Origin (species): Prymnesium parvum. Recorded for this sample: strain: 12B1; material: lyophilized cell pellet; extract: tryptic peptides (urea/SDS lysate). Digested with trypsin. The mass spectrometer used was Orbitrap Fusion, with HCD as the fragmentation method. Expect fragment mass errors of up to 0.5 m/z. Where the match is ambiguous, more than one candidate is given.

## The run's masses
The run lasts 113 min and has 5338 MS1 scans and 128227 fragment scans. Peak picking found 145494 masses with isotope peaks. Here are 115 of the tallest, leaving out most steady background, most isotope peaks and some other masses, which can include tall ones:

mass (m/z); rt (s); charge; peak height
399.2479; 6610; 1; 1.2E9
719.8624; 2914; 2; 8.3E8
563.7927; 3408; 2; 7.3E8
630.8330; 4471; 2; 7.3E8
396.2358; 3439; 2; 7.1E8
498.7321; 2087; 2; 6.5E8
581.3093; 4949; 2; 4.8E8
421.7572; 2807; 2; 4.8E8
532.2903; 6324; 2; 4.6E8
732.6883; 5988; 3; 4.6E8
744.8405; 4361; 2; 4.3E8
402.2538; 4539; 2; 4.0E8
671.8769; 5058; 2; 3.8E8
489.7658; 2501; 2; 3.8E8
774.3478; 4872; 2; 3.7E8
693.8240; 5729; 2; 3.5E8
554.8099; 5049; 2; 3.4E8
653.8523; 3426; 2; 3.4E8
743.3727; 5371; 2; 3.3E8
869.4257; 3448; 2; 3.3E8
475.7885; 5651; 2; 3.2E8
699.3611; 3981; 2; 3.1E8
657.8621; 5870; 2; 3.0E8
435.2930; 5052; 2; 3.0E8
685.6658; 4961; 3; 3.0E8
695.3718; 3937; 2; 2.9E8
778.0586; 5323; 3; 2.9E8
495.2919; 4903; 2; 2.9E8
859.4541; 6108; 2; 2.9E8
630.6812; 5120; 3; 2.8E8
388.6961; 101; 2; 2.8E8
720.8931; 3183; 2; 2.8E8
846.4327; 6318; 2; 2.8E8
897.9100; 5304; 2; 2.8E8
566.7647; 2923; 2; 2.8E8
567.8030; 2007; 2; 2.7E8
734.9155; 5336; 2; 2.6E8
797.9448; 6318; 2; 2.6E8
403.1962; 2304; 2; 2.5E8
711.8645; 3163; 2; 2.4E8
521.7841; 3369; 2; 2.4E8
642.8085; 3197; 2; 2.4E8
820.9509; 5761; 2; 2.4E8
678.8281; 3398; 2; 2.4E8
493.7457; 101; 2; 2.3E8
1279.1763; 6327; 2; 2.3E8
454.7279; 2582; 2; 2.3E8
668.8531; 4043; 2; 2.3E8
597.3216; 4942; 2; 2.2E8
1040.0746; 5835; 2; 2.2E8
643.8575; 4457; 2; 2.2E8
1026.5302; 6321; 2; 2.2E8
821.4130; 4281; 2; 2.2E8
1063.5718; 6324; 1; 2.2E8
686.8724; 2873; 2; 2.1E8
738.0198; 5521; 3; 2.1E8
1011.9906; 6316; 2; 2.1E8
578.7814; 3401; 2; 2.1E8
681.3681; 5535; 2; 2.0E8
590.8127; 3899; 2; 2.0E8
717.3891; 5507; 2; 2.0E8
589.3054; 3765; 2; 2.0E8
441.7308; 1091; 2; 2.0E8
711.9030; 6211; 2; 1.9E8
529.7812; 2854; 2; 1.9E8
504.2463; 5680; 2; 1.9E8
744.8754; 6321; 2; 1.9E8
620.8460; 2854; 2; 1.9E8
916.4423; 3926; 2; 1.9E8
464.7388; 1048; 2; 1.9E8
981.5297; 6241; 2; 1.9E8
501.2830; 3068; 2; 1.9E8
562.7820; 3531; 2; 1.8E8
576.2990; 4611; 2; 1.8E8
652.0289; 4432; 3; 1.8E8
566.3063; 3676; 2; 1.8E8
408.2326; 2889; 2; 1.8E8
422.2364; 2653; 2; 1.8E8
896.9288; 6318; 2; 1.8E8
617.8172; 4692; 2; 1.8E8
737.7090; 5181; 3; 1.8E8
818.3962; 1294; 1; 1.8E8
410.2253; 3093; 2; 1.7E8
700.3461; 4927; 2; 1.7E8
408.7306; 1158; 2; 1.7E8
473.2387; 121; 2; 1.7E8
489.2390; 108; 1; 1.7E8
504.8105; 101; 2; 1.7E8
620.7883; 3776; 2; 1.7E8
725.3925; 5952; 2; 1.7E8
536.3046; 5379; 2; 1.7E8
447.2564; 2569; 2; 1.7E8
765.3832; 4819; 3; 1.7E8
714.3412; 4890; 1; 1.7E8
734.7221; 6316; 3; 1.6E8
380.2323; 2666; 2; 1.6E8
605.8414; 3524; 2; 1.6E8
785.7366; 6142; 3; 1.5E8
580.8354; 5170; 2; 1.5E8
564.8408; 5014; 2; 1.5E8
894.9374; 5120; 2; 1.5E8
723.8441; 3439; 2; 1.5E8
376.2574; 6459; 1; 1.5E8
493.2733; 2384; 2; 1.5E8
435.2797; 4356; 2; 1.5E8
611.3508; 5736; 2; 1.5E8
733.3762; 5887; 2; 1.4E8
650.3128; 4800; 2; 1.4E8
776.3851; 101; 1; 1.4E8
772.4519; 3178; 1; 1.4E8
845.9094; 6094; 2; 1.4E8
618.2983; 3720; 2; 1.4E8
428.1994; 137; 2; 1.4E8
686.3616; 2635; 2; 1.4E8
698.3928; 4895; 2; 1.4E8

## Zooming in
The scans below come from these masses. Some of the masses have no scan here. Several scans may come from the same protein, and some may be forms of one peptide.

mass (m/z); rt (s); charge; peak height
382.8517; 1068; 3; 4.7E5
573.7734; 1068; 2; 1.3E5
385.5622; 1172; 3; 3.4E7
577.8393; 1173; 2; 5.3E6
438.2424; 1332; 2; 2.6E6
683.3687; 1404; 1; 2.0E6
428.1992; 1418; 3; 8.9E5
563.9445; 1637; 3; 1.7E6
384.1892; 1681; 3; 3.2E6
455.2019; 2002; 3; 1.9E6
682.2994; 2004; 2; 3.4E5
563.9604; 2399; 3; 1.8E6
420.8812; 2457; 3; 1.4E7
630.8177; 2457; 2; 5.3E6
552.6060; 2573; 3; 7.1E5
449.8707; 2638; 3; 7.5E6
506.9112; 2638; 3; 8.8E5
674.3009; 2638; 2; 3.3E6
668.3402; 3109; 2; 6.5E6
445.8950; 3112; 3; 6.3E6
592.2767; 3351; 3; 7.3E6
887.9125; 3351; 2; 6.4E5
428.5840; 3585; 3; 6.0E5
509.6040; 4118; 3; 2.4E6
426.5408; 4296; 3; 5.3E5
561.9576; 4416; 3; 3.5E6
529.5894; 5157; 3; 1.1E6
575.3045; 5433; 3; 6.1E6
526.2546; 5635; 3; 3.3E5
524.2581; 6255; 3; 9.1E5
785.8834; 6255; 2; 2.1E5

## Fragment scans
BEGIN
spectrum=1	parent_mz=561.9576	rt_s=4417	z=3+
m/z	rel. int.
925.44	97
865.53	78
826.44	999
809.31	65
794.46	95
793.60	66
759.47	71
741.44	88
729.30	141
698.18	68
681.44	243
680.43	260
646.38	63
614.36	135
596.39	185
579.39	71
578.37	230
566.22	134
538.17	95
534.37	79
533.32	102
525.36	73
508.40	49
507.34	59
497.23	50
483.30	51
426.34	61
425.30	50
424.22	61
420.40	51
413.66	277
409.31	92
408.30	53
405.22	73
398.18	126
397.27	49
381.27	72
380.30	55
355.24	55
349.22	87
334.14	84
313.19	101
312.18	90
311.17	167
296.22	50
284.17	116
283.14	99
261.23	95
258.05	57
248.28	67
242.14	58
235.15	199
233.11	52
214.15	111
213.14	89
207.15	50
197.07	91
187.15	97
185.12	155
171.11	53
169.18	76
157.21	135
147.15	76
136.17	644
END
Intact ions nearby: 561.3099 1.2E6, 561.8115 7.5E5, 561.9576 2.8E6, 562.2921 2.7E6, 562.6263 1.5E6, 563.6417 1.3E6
Leading candidate: QLAIVAYVPDSEHNK
Match confidence: high
Other candidates: none close
From: Elongation factor 1-gamma (AB1Y20_011907, A0AB34IKR5)
Peak labels: immonium Y at 136.17, y1+ at 147.15, b3++ at 157.21, a2+ at 214.15, b2+ at 242.14, y2+ at 261.23, b3-NH3+ at 296.22, b3+ at 313.19, y3+ at 398.18, b4-H2O+ at 408.30, b4-NH3+ at 409.31, y7++ at 413.66, b4+ at 426.34, b5-H2O+ at 507.34, b5+ at 525.36, b6-H2O+ at 578.37, b6+ at 596.39, y5+ at 614.36, y6+ at 729.30, b7-H2O+ at 741.44, b7+ at 759.47, y7-NH3+ at 809.31, y7+ at 826.44, y8+ at 925.44

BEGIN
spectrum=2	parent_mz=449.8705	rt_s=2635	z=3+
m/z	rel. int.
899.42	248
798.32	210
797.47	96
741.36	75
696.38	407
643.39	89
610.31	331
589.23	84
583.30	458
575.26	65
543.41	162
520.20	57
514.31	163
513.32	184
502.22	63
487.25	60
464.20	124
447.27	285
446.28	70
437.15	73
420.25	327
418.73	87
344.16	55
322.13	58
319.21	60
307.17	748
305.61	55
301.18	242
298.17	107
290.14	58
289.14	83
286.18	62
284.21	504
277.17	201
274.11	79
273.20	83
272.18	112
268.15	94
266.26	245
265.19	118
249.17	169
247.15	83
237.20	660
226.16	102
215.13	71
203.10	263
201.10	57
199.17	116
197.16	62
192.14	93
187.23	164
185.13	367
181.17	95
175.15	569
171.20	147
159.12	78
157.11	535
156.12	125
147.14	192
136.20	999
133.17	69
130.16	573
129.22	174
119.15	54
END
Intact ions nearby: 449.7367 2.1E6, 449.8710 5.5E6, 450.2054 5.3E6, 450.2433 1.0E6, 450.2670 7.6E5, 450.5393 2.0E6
Leading candidate: SPTYTGMYYHK
Match confidence: high
Other candidates: none close
From: Uncharacterized protein (AB1Y20_001295, A0AB34K7E0)
Peak labels: y1-NH3+ at 130.16, immonium Y at 136.20, y1+ at 147.14, a2+ at 157.11, b2+ at 185.13, b3-H2O+ at 268.15, y2+ at 284.21, b3+ at 286.18, y4++ at 305.61, y3+ at 447.27, y4+ at 610.31, y5+ at 741.36, y6+ at 798.32, y7+ at 899.42

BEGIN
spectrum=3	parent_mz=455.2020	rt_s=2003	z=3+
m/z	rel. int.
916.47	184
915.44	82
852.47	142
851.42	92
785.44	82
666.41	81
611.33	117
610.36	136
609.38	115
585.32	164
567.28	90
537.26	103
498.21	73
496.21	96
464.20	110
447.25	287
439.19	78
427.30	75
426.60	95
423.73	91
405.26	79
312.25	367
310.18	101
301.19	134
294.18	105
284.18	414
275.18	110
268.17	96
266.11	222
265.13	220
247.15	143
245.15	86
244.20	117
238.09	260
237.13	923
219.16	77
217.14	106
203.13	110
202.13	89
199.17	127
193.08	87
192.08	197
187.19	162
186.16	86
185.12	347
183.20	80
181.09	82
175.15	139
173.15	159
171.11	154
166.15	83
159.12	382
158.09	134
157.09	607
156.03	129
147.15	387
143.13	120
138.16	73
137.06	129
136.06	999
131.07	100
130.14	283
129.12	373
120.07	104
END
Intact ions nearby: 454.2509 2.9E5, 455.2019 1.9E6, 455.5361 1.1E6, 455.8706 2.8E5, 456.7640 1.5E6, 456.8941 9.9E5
Compared with scan 2, the neutral mass is about 15.99 Da heavier. Shared peaks include that scan's b2+, y1+, y2+, y3+ and y4+. Moved by the same mass: that scan's y7+ to 915.44.
Leading candidate: SPTYTGM[+15.9949]YYHK
Match confidence: high
Other candidates: none close
From: Uncharacterized protein (AB1Y20_001295, A0AB34K7E0)
Peak labels: y1-H2O+ at 129.12, immonium Y at 136.06, y1+ at 147.15, a2+ at 157.09, b2+ at 185.12, b3-H2O+ at 268.17, y2+ at 284.18, y3+ at 447.25, b10++ at 609.38, y4+ at 610.36, y7+ at 915.44

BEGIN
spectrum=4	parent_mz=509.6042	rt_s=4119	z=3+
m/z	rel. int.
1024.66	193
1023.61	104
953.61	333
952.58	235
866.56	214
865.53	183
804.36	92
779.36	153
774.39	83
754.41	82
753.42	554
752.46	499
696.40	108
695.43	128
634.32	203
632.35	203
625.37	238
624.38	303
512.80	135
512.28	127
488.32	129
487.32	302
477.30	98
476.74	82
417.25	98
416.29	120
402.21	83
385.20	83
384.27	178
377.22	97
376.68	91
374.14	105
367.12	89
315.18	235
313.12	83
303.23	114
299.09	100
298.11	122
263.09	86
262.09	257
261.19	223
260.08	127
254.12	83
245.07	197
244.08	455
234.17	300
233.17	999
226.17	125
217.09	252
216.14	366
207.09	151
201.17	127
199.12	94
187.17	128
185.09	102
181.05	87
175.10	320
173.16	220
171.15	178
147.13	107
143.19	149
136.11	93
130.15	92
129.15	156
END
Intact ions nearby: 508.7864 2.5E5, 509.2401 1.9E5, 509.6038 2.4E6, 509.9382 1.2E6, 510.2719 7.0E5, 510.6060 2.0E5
Leading candidate: LFNEASLGAHALQR
Match confidence: high
Other candidates: none close
From: Uncharacterized protein (AB1Y20_012737, A0AB34ILH2)
Peak labels: y1+ at 175.10, a2+ at 233.17, y4++ at 244.08, b2+ at 261.19, y2+ at 303.23, y7++ at 376.68, y3+ at 416.29, y9++ at 476.74, y4+ at 487.32, y4+ M+1 at 488.32, y5+ at 624.38, a6+ or y12++ at 634.32, y6+ at 695.43, y7+ at 752.46, y8+ at 865.53, y9+ at 952.58, y10+ at 1023.61

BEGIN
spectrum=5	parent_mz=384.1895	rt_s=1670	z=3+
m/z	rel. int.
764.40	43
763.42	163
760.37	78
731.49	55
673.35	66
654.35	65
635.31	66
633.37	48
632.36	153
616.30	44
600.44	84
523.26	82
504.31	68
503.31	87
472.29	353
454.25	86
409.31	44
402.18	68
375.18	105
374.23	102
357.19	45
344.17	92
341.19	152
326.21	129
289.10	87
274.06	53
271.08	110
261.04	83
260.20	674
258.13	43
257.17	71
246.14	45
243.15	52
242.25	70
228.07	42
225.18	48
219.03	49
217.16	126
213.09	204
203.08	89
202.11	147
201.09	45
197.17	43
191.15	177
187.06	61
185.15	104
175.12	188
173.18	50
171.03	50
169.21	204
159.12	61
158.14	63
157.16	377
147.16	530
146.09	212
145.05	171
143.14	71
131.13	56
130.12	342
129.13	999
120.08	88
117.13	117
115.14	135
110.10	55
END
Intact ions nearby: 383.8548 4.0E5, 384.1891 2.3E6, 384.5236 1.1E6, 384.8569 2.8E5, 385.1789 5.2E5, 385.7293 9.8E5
Leading candidate: MSGGSMKPDLK
Match confidence: high
Other candidates: none close
From: Thioredoxin domain-containing protein (AB1Y20_016992, A0AB34IC41)
Peak labels: y1-H2O+ at 129.13, y1+ at 147.16, a2+ at 191.15, b2+ at 219.03, y2-H2O+ at 242.25, y2+ at 260.20, y3+ at 375.18, b5-H2O+ at 402.18, y4-H2O+ at 454.25, y4+ at 472.29, y5+ at 600.44, y6+ at 731.49

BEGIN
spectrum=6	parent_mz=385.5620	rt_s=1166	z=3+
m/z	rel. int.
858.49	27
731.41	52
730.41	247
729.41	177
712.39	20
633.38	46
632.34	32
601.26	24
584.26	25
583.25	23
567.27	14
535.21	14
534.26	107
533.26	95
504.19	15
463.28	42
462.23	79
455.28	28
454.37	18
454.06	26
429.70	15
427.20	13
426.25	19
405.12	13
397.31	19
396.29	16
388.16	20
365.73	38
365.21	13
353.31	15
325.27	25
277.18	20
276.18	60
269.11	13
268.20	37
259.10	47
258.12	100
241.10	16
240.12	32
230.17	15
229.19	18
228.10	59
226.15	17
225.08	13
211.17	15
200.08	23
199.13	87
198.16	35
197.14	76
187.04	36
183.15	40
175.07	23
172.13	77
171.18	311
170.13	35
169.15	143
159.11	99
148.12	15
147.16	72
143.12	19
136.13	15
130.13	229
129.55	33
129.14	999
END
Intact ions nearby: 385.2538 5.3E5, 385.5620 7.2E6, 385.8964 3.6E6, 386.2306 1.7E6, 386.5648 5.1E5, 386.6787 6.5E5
Leading candidate: VVVKPVAGEEK
Match confidence: high
Other candidates: none close
From: V-type proton ATPase subunit E (AB1Y20_000141, A0AB34K799)
Peak labels: y1-H2O+ at 129.14, y1+ at 147.16, a2+ at 171.18, b2+ at 199.13, y2-H2O+ or y5-H2O++ at 258.12, y2+ at 276.18, y3-NH3+ at 388.16, y4+ at 462.23, y5+ at 533.26, y6+ at 632.34, y7+ at 729.41

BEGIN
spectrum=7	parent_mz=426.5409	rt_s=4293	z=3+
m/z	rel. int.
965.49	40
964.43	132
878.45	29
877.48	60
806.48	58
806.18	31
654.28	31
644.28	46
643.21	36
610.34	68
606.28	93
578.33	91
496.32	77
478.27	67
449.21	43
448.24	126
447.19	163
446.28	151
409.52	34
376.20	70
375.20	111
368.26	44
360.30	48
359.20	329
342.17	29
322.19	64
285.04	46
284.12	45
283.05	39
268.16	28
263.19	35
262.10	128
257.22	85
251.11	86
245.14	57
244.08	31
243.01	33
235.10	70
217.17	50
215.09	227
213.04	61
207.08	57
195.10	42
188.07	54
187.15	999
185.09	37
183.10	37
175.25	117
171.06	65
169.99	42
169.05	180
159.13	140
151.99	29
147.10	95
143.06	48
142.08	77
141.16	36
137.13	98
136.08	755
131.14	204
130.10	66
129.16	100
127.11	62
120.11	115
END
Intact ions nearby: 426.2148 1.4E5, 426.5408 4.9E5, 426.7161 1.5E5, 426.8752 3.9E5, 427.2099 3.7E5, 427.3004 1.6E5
Leading candidate: VDVSAYFHPDK
Match confidence: high
Other candidates: none close
From: Uncharacterized protein (AB1Y20_012737, A0AB34ILH2)
Peak labels: immonium F at 120.11, y1-H2O+ at 129.16, immonium Y at 136.08, y1+ at 147.10, a2+ at 187.15, b2+ at 215.09, y2-NH3+ at 245.14, y2+ at 262.10, y3-NH3+ at 342.17, y3+ at 359.20, y3+ M+1 at 360.30, y4-H2O+ at 478.27, y4+ at 496.32, y6+ at 806.48, y7+ at 877.48, y7+ M+1 at 878.45, y8+ at 964.43, y8+ M+1 at 965.49

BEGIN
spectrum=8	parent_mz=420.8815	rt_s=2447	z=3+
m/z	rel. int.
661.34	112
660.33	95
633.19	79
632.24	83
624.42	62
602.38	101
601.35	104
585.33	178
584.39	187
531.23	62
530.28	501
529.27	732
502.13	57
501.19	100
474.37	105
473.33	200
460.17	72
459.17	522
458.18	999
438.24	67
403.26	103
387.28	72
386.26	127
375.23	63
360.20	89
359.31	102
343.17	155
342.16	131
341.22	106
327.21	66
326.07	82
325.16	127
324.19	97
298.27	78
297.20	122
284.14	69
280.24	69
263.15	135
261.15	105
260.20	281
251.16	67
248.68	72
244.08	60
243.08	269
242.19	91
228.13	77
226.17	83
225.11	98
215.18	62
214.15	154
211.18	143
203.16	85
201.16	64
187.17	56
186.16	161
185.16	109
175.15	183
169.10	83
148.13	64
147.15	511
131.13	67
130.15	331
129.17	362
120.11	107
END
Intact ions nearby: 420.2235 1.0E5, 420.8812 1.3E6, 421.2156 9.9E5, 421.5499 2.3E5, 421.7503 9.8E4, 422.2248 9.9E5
Leading candidate: ARDDAMQNVLK
Match confidence: high
Other candidates: none close
From: V-type proton ATPase subunit E (AB1Y20_000141, A0AB34K799)
Peak labels: y1-H2O+ at 129.17, y1+ at 147.15, b2+ at 228.13, y2-H2O+ at 242.19, y2+ at 260.20, b3-H2O+ at 325.16, y3-H2O+ at 341.22, b3+ at 343.17, y3+ at 359.31, b4+ at 458.18, y4+ at 473.33, b9++ at 501.19, b5+ at 529.27, y5-NH3+ at 584.39, y5+ at 601.35, b6+ at 660.33

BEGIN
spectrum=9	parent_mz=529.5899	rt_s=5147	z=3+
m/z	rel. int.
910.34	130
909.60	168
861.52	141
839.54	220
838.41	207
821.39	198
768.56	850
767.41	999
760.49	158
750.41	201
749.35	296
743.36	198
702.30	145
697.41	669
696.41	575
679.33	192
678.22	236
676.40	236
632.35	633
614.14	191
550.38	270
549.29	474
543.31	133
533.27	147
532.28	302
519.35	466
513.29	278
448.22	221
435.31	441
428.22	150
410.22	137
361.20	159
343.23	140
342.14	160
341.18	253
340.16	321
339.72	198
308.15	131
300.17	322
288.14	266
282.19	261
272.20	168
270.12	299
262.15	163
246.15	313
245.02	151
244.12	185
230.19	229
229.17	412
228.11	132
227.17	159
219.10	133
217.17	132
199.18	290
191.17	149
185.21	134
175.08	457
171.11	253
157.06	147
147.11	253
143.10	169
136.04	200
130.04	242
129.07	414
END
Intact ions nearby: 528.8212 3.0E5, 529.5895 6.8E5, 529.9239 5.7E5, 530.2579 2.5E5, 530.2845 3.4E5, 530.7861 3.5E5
Leading candidate: DKDTAM[+15.9949]AAAFNFLR
Match confidence: high
Other candidates: none close
From: Elongation factor 1-gamma (AB1Y20_011907, A0AB34IKR5)
Peak labels: y1-H2O+ at 157.06, y1+ at 175.08, b2+ at 244.12, y2+ at 288.14, y3+ at 435.31, y4-NH3+ at 532.28, y4+ at 549.29, b6+ at 678.22, y5+ at 696.41, b7+ at 749.35, y6+ at 767.41, y7-NH3+ at 821.39, y7+ at 838.41, y8+ at 909.60

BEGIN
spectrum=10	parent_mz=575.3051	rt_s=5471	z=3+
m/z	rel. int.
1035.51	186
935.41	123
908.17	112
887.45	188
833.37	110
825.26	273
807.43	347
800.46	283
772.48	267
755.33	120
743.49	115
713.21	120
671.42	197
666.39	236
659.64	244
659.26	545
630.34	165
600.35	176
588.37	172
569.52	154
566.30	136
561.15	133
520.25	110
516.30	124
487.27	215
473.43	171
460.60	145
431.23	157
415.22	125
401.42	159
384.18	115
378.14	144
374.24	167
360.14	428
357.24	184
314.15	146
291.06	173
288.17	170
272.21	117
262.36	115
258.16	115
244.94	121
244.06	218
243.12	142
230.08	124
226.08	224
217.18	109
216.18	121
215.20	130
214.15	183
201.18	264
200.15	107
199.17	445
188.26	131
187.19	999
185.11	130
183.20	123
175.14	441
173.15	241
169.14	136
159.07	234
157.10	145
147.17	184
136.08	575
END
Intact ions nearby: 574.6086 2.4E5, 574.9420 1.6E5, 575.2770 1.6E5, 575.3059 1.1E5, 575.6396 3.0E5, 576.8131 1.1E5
Leading candidate: VFHGGPETVEALLAQR
Match confidence: high
Other candidates: none close
From: Aldehyde dehydrogenase (AB1Y20_007658, A0AB34IY75)
Peak labels: y1-H2O+ at 157.10, y1+ at 175.14, y3+ at 374.24, b3+ at 384.18, y4+ at 487.27, prec-H2O+++ at 569.52, y5+ at 600.35, y6+ at 671.42, y7+ at 800.46, b10-H2O+ at 1035.51

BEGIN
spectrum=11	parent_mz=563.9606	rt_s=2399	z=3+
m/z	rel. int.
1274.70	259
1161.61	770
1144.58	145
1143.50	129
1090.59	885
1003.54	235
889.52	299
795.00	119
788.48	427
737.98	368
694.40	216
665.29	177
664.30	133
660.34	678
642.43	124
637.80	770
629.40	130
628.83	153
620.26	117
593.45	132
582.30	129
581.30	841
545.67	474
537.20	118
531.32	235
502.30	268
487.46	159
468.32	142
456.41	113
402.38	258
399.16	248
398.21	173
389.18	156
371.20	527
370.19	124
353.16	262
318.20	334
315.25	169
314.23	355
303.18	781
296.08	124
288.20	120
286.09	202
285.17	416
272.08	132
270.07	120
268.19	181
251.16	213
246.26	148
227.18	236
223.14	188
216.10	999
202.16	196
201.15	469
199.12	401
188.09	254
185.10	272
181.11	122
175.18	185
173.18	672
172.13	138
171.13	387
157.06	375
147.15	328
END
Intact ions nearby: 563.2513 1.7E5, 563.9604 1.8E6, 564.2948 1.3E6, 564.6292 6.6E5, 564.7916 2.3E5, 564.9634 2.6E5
Leading candidate: TNSLLASNTQEEVRK
Match confidence: fairly high
Other candidates: TNSLLASNTQEERVK [very low]
From: UspA domain-containing protein (AB1Y20_006659, A0AB34IYE3)
Peak labels for the leading candidate: y1+ at 147.15, a2+ at 188.09, b2-NH3+ at 199.12, b2+ at 216.10, b3-H2O+ or y2-H2O+ at 285.17, b3+ or y2+ at 303.18, b4-H2O+ at 398.21, b4-NH3+ at 399.16, y3+ at 402.38, y8++ at 502.30, y4+ at 531.32, y9++ at 545.67, y10++ at 581.30, y11-H2O++ at 628.83, y11++ at 637.80, y5-H2O+ at 642.43, y5+ at 660.34, y12++ or b13++ at 694.40, y13++ at 737.98, y6+ at 788.48, y14++ at 795.00, y7+ at 889.52, y8+ at 1003.54, y9+ at 1090.59, y10-NH3+ at 1144.58, y10+ at 1161.61, y11+ at 1274.70

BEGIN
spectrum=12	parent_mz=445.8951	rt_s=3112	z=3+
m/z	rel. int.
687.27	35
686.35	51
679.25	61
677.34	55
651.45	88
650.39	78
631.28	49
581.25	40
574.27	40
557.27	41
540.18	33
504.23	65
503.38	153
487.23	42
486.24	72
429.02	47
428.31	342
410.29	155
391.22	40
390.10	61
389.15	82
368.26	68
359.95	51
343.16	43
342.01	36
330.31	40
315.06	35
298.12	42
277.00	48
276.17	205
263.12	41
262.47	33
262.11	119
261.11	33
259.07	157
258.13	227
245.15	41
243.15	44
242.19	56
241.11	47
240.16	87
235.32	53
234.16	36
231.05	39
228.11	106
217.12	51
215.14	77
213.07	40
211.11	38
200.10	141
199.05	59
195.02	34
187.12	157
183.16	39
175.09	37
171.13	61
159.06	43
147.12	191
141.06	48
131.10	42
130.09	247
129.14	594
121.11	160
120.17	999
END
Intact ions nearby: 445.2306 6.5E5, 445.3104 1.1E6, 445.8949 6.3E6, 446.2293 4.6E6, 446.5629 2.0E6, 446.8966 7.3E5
Leading candidate: LKADEEFNIEK
Match confidence: high
Other candidates: none close
From: V-type proton ATPase subunit E (AB1Y20_000141, A0AB34K799)
Peak labels: immonium F at 120.17, y1-H2O+ at 129.14, y1+ at 147.12, b2+ at 242.19, y2-H2O+ at 258.13, y2+ at 276.17, y3+ at 389.15, b4-H2O+ at 410.29, b4+ at 428.31, y4+ at 503.38, y4+ M+1 at 504.23, b5+ at 557.27, y5+ at 650.39, b6+ at 686.35

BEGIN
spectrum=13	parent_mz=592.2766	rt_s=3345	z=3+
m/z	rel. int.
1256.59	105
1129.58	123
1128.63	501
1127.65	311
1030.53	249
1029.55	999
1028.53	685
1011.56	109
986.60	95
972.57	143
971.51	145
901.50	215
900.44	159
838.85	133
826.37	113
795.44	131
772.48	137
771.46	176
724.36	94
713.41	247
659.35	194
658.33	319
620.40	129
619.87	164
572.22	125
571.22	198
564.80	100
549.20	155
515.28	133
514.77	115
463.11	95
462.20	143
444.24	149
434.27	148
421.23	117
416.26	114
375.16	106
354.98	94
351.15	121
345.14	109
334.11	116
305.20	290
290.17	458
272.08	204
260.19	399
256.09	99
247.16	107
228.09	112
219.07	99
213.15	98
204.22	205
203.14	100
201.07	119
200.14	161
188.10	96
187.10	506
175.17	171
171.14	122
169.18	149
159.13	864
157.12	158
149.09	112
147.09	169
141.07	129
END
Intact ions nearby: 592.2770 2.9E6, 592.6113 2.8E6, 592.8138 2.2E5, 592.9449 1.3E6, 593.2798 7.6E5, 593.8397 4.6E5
Leading candidate: VSSDMQVGAELSHETGK
Match confidence: high
Other candidates: none close
From: Uncharacterized protein (AB1Y20_001295, A0AB34K7E0)
Peak labels: y1+ at 147.09, a2+ at 159.13, b2-H2O+ at 169.18, b2+ at 187.10, y2+ at 204.22, b3-H2O+ at 256.09, y3+ at 305.20, y4-H2O+ at 416.26, y4+ at 434.27, y10++ at 514.77, y5+ at 571.22, y6+ at 658.33, y7+ at 771.46, y16++ at 838.85, y8+ at 900.44, y9+ at 971.51, y10+ at 1028.53, y11+ at 1127.65

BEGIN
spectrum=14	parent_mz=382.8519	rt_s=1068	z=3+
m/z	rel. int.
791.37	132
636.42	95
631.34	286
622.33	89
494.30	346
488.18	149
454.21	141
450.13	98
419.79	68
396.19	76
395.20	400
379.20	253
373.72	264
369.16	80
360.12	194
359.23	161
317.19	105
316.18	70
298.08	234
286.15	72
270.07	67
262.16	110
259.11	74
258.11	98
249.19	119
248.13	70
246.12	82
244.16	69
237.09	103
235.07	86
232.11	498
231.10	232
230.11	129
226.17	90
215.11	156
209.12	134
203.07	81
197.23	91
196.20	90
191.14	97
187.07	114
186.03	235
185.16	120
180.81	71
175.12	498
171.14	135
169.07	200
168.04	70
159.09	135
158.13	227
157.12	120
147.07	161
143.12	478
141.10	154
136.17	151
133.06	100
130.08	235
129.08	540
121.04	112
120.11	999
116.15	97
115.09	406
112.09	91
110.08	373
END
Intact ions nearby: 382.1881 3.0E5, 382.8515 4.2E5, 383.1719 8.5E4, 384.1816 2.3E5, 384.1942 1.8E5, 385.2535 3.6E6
Leading candidate: VANAC[+57.0215]HVYGR
Match confidence: high
Other candidates: none close
From: Uncharacterized protein (AB1Y20_022588, A0AB34JJ98)
Peak labels: immonium H at 110.08, immonium Y at 136.17, a2+ at 143.12, y1-H2O+ at 157.12, y1-NH3+ at 158.13, b2+ at 171.14, y1+ at 175.12, y2-NH3+ at 215.11, y2+ at 232.11, y4++ at 248.13, y5++ at 316.18, y3+ at 395.20, y4+ at 494.30, y5+ at 631.34, y6+ at 791.37

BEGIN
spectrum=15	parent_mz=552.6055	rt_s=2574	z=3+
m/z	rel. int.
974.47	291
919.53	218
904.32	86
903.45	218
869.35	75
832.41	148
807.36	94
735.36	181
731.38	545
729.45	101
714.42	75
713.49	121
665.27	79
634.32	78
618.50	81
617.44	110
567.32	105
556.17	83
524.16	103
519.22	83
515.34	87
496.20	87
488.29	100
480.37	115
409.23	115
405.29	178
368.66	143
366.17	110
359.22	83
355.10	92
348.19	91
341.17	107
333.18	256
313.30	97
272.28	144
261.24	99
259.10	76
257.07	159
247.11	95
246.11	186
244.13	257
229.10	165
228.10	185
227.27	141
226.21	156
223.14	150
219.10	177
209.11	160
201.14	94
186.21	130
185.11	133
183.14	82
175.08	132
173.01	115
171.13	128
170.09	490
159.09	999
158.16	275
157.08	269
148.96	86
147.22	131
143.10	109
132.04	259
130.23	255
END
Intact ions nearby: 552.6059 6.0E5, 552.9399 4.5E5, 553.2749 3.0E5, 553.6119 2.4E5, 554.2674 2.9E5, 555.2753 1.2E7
Leading candidate: WSASLHAATPTQGSNK
Match confidence: high
Other candidates: none close
From: Uncharacterized protein (AB1Y20_020754, A0AB34JY42)
Peak labels: y1+ at 147.22, immonium W at 159.09, y2-NH3+ at 244.13, a2+ at 246.11, y2+ at 261.24, y3+ at 348.19, y4+ at 405.29, y6+ at 634.32, b6-NH3+ at 665.27, y7+ at 731.38, y15++ or b7-H2O+ at 735.36, y8+ at 832.41, y9+ at 903.45, y9+ M+1 at 904.32, y10+ at 974.47

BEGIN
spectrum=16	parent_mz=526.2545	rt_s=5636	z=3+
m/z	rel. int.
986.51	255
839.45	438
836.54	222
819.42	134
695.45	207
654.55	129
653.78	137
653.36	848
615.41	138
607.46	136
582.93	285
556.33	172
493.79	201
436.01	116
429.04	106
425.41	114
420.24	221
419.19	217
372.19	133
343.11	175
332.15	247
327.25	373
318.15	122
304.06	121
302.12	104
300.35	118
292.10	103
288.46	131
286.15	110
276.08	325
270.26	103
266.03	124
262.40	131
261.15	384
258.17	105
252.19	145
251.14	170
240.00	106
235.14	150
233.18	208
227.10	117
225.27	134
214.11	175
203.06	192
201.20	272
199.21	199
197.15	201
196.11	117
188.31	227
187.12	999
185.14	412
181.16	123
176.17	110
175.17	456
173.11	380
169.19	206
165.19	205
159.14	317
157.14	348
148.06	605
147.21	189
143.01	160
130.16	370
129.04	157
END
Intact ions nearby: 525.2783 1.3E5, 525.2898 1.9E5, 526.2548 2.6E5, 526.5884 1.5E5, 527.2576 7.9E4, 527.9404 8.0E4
Leading candidate: DSFQLFGEPHMLR
Match confidence: high
Other candidates: none close
From: Large ribosomal subunit protein uL6 alpha-beta domain-containing protein (AB1Y20_015995, A0AB34JYA5)
Peak labels: y1-H2O+ at 157.14, y1+ at 175.17, b2-H2O+ at 185.14, b2+ at 203.06, y2-H2O+ at 270.26, y5++ at 327.25, b3-H2O+ at 332.15, y3+ at 419.19, y7++ at 420.24, y8++ at 493.79, y4+ at 556.33, y5+ at 653.36, y7+ at 839.45, y8+ at 986.51

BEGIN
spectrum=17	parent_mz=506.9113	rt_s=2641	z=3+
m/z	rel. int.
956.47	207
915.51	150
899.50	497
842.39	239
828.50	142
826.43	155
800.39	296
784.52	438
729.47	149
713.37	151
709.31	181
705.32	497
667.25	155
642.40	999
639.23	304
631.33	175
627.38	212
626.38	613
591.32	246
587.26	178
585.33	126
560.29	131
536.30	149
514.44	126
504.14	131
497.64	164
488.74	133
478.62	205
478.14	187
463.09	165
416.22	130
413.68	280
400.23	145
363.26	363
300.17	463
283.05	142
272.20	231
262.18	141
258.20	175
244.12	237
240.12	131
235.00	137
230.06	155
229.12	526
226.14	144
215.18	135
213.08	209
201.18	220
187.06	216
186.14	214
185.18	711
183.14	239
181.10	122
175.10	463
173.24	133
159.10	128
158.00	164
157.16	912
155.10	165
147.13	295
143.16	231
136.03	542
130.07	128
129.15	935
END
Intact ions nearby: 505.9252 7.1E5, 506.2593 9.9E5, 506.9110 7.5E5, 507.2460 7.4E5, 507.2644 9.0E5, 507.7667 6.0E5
Leading candidate: AGLSAYNHNLDTSR
Match confidence: high
Other candidates: none close
From: biotin synthase (AB1Y20_019768, A0AB34JWV1)
Peak labels: b2+ at 129.15, immonium Y at 136.03, y1-H2O+ at 157.16, y1+ at 175.10, y2-H2O+ at 244.12, y2+ at 262.18, y3+ at 363.26, b5+ at 400.23, y4+ at 478.14, y9++ at 560.29, y5+ at 591.32, y11++ at 639.23, y6+ at 705.32, y7+ at 842.39, y8+ at 956.47

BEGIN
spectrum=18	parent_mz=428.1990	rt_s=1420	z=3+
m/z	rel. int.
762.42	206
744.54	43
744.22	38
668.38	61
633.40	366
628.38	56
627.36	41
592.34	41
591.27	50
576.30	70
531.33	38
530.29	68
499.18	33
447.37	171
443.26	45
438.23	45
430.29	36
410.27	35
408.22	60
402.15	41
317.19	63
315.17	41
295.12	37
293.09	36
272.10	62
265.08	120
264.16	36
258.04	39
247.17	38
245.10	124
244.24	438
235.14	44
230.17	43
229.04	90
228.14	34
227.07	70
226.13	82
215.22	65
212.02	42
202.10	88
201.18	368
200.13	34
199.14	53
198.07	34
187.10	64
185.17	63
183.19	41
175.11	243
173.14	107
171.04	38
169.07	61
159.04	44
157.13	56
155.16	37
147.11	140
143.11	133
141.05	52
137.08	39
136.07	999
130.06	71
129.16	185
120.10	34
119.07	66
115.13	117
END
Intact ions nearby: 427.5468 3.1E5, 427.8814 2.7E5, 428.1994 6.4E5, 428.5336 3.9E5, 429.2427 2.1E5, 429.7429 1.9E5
Leading candidate: YEDLEGEGSKR
Match confidence: high
Other candidates: none close
From: polyribonucleotide nucleotidyltransferase (AB1Y20_019458, A0AB34JR88)
Peak labels: immonium Y at 136.07, b2++ at 147.11, y1-H2O+ at 157.13, y1+ at 175.11, a2+ at 265.08, b2+ at 293.09, b3+ at 408.22, y4+ or b8++ at 447.37, y5+ at 576.30, y6+ at 633.40, y7+ at 762.42

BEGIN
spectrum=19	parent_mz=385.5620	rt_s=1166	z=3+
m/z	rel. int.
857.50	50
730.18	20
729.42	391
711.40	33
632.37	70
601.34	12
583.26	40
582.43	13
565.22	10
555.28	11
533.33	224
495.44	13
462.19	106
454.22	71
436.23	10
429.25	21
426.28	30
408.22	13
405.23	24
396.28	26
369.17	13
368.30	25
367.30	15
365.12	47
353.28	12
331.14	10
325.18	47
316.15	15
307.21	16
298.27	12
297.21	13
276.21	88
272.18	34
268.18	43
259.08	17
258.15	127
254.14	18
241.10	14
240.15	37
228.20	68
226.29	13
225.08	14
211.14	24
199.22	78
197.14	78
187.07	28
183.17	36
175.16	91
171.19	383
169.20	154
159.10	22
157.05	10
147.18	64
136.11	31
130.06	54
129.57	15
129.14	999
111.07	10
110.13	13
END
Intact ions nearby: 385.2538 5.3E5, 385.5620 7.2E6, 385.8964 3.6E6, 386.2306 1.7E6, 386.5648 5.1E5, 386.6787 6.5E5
Same precursor as scan 6 and at about the same time. Recurring here: scan 6's b2+, y1+, y2+, y4+, y5+, y6+ and y7+.
Leading candidate: VVVKPVAGEEK
Match confidence: high
Other candidates: none close
From: V-type proton ATPase subunit E (AB1Y20_000141, A0AB34K799)
Peak labels: y1-H2O+ at 129.14, y1+ at 147.18, a2+ at 171.19, b2+ at 199.22, y2-H2O+ or y5-H2O++ at 258.15, y2+ at 276.21, y3+ at 405.23, b4+ at 426.28, y8++ at 429.25, y4+ at 462.19, y5+ at 533.33, y6+ at 632.37, y7-H2O+ at 711.40, y7+ at 729.42, y8+ at 857.50

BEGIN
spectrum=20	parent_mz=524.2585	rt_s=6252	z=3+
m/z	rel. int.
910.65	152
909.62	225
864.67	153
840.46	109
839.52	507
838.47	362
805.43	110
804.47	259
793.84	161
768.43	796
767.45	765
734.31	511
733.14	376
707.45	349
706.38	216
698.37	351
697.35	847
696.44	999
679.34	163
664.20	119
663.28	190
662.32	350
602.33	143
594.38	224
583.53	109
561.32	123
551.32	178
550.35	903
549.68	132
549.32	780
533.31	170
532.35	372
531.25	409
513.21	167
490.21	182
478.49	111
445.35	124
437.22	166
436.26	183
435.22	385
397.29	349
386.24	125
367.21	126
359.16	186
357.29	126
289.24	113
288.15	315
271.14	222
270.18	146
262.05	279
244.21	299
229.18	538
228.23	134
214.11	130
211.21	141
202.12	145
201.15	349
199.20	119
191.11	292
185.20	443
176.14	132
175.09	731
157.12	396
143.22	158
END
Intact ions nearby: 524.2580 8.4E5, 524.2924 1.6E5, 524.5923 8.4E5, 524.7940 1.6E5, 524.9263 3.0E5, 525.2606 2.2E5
Compared with scan 9, this peptide measures about 15.99 Da lighter. Shared peaks include that scan's y1+, y2+, y3+, y4+, y5+, y6+, y7+ and y8+. Shifted by that mass: scan 9's b6+ to 662.32.
Leading candidate: DKDTAMAAAFNFLR
Match confidence: high
Other candidates: none close
From: Elongation factor 1-gamma (AB1Y20_011907, A0AB34IKR5)
Peak labels: y1-H2O+ at 157.12, y1+ at 175.09, b2+ at 244.21, y2-H2O+ at 270.18, y2-NH3+ at 271.14, y2+ at 288.15, b3+ at 359.16, b7++ at 367.21, y3+ at 435.22, b5-H2O+ at 513.21, b5+ at 531.25, y4+ at 549.32, b6+ at 662.32, b6+ M+1 at 663.28, y5-NH3+ at 679.34, y5+ at 696.44, y6+ at 767.45, b8+ at 804.47, b8+ M+1 at 805.43, y7+ at 838.47, y8+ at 909.62, y8+ M+1 at 910.65

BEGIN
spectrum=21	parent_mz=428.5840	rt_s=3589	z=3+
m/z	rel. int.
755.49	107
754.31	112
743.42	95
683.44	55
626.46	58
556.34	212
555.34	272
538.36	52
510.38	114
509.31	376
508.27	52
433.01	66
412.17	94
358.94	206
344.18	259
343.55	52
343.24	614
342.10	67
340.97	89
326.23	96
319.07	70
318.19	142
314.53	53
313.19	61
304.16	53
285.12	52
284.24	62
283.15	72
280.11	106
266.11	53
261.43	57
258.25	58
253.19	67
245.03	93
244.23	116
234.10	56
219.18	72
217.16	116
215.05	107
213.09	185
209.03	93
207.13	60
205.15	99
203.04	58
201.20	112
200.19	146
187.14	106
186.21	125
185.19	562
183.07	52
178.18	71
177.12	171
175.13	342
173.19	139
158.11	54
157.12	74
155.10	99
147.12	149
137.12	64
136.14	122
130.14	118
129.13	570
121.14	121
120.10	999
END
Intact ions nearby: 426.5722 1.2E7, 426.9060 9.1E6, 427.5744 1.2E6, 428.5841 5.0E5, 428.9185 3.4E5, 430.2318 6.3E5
Leading candidate: no confident match

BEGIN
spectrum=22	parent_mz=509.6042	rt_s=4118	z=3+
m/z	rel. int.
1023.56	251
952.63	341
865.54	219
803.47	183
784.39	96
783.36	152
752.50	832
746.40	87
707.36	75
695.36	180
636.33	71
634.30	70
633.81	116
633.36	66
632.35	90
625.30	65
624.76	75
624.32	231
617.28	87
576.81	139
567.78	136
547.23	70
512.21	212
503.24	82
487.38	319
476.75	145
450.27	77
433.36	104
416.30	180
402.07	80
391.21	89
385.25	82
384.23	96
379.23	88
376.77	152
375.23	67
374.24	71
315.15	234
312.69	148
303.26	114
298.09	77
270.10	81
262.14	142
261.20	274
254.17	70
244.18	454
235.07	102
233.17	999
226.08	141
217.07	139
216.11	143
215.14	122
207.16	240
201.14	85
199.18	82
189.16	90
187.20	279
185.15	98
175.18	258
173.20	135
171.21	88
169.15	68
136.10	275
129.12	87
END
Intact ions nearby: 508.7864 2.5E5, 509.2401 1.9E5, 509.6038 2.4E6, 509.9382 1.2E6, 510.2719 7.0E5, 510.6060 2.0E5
The same precursor as scan 4 and at about the same time. Recurring here: that scan's y5+, y6+, y7+, y7++, y8+, y9+, y9++ and y10+.
Leading candidate: LFNEASLGAHALQR
Match confidence: high
Other candidates: none close
From: Uncharacterized protein (AB1Y20_012737, A0AB34ILH2)
Peak labels: y1+ at 175.18, a2+ at 233.17, y4++ at 244.18, b2+ at 261.20, y2+ at 303.26, y7++ at 376.77, y3+ at 416.30, y8++ at 433.36, y9++ at 476.75, y4+ at 487.38, y11++ at 576.81, y5+ at 624.32, y12++ at 633.81, y6+ at 695.36, y13++ at 707.36, y7+ at 752.50, y8+ at 865.54, y9+ at 952.63, y10+ at 1023.56

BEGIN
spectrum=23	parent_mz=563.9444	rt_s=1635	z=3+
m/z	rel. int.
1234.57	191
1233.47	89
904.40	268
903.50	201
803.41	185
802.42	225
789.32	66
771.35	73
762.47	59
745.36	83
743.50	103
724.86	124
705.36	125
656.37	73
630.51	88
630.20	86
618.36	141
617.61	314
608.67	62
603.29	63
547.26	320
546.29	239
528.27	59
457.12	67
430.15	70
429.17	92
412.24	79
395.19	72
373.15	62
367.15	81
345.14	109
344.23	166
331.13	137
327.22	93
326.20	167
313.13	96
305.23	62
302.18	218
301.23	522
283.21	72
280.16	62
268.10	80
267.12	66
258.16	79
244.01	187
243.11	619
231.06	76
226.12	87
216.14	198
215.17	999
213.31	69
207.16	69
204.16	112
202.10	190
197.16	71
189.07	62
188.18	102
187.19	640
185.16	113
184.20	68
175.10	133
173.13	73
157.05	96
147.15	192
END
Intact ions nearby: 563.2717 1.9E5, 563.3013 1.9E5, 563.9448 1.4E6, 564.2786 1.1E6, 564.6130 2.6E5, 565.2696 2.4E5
Leading candidate: LETISNETGDSNKPGK
Match confidence: high
Other candidates: none close
From: t-SNARE coiled-coil homology domain-containing protein (AB1Y20_005592, A0AB34J6P4)
Peak labels: y1+ at 147.15, y2-NH3+ at 187.19, y2+ at 204.16, a2+ at 215.17, b2+ at 243.11, y3-H2O+ at 283.21, y3+ at 301.23, b3-H2O+ at 326.20, b3+ at 344.23, y7++ at 373.15, y4+ at 429.17, y12++ at 617.61, y6+ at 630.51, y7+ at 745.36, y8+ at 802.42, y9+ at 903.50, y12+ at 1233.47

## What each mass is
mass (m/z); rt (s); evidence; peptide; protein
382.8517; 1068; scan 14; VANAC[+57.0215]HVYGR; Uncharacterized protein (A0AB34JJ98)
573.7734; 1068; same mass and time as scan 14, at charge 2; VANAC[+57.0215]HVYGR; Uncharacterized protein (A0AB34JJ98)
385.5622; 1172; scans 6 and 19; VVVKPVAGEEK; V-type proton ATPase subunit E (A0AB34K799)
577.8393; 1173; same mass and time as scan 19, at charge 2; VVVKPVAGEEK; V-type proton ATPase subunit E (A0AB34K799)
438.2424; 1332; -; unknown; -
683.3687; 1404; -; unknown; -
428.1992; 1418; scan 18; YEDLEGEGSKR; polyribonucleotide nucleotidyltransferase (A0AB34JR88)
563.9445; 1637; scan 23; LETISNETGDSNKPGK; t-SNARE coiled-coil homology domain-containing protein (A0AB34J6P4)
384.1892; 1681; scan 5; MSGGSMKPDLK; Thioredoxin domain-containing protein (A0AB34IC41)
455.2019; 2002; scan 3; SPTYTGM[+15.9949]YYHK; Uncharacterized protein (A0AB34K7E0)
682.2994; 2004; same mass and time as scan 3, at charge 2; SPTYTGM[+15.9949]YYHK; Uncharacterized protein (A0AB34K7E0)
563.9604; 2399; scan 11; TNSLLASNTQEEVRK; UspA domain-containing protein (A0AB34IYE3)
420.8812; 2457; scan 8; ARDDAMQNVLK; V-type proton ATPase subunit E (A0AB34K799)
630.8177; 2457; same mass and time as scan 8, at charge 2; ARDDAMQNVLK; V-type proton ATPase subunit E (A0AB34K799)
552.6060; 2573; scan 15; WSASLHAATPTQGSNK; Uncharacterized protein (A0AB34JY42)
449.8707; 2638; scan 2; SPTYTGMYYHK; Uncharacterized protein (A0AB34K7E0)
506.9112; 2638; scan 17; AGLSAYNHNLDTSR; biotin synthase (A0AB34JWV1)
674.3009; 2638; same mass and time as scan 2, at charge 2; SPTYTGMYYHK; Uncharacterized protein (A0AB34K7E0)
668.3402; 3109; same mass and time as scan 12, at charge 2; LKADEEFNIEK; V-type proton ATPase subunit E (A0AB34K799)
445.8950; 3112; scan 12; LKADEEFNIEK; V-type proton ATPase subunit E (A0AB34K799)
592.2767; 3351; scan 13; VSSDMQVGAELSHETGK; Uncharacterized protein (A0AB34K7E0)
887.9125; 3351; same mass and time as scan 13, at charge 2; VSSDMQVGAELSHETGK; Uncharacterized protein (A0AB34K7E0)
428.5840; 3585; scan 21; unknown; -
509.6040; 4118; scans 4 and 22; LFNEASLGAHALQR; Uncharacterized protein (A0AB34ILH2)
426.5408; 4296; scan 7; VDVSAYFHPDK; Uncharacterized protein (A0AB34ILH2)
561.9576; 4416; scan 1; QLAIVAYVPDSEHNK; Elongation factor 1-gamma (A0AB34IKR5)
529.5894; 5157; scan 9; DKDTAM[+15.9949]AAAFNFLR; Elongation factor 1-gamma (A0AB34IKR5)
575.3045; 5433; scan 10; VFHGGPETVEALLAQR; Aldehyde dehydrogenase (A0AB34IY75)
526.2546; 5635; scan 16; DSFQLFGEPHMLR; Large ribosomal subunit protein uL6 alpha-beta domain-containing protein (A0AB34JYA5)
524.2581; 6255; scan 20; DKDTAMAAAFNFLR; Elongation factor 1-gamma (A0AB34IKR5)
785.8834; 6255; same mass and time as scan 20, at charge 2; DKDTAMAAAFNFLR; Elongation factor 1-gamma (A0AB34IKR5)

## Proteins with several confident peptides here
- Scans 1, 9 and 20: 2 peptides of Elongation factor 1-gamma (AB1Y20_011907, A0AB34IKR5). These scans cover residues 354-368 and 423-436 of its 465 residues.
- Scans 2, 3 and 13: 2 peptides of Uncharacterized protein (AB1Y20_001295, A0AB34K7E0). These scans cover residues 269-296 of its 364 residues.
- Scans 4, 7 and 22: 2 peptides of Uncharacterized protein (AB1Y20_012737, A0AB34ILH2). These scans cover residues 136-146 and 4233-4246 of its 6388 residues.
- Scans 6, 8, 12 and 19: 3 peptides of V-type proton ATPase subunit E (AB1Y20_000141, A0AB34K799). These scans cover residues 30-40, 84-94 and 129-139 of its 220 residues.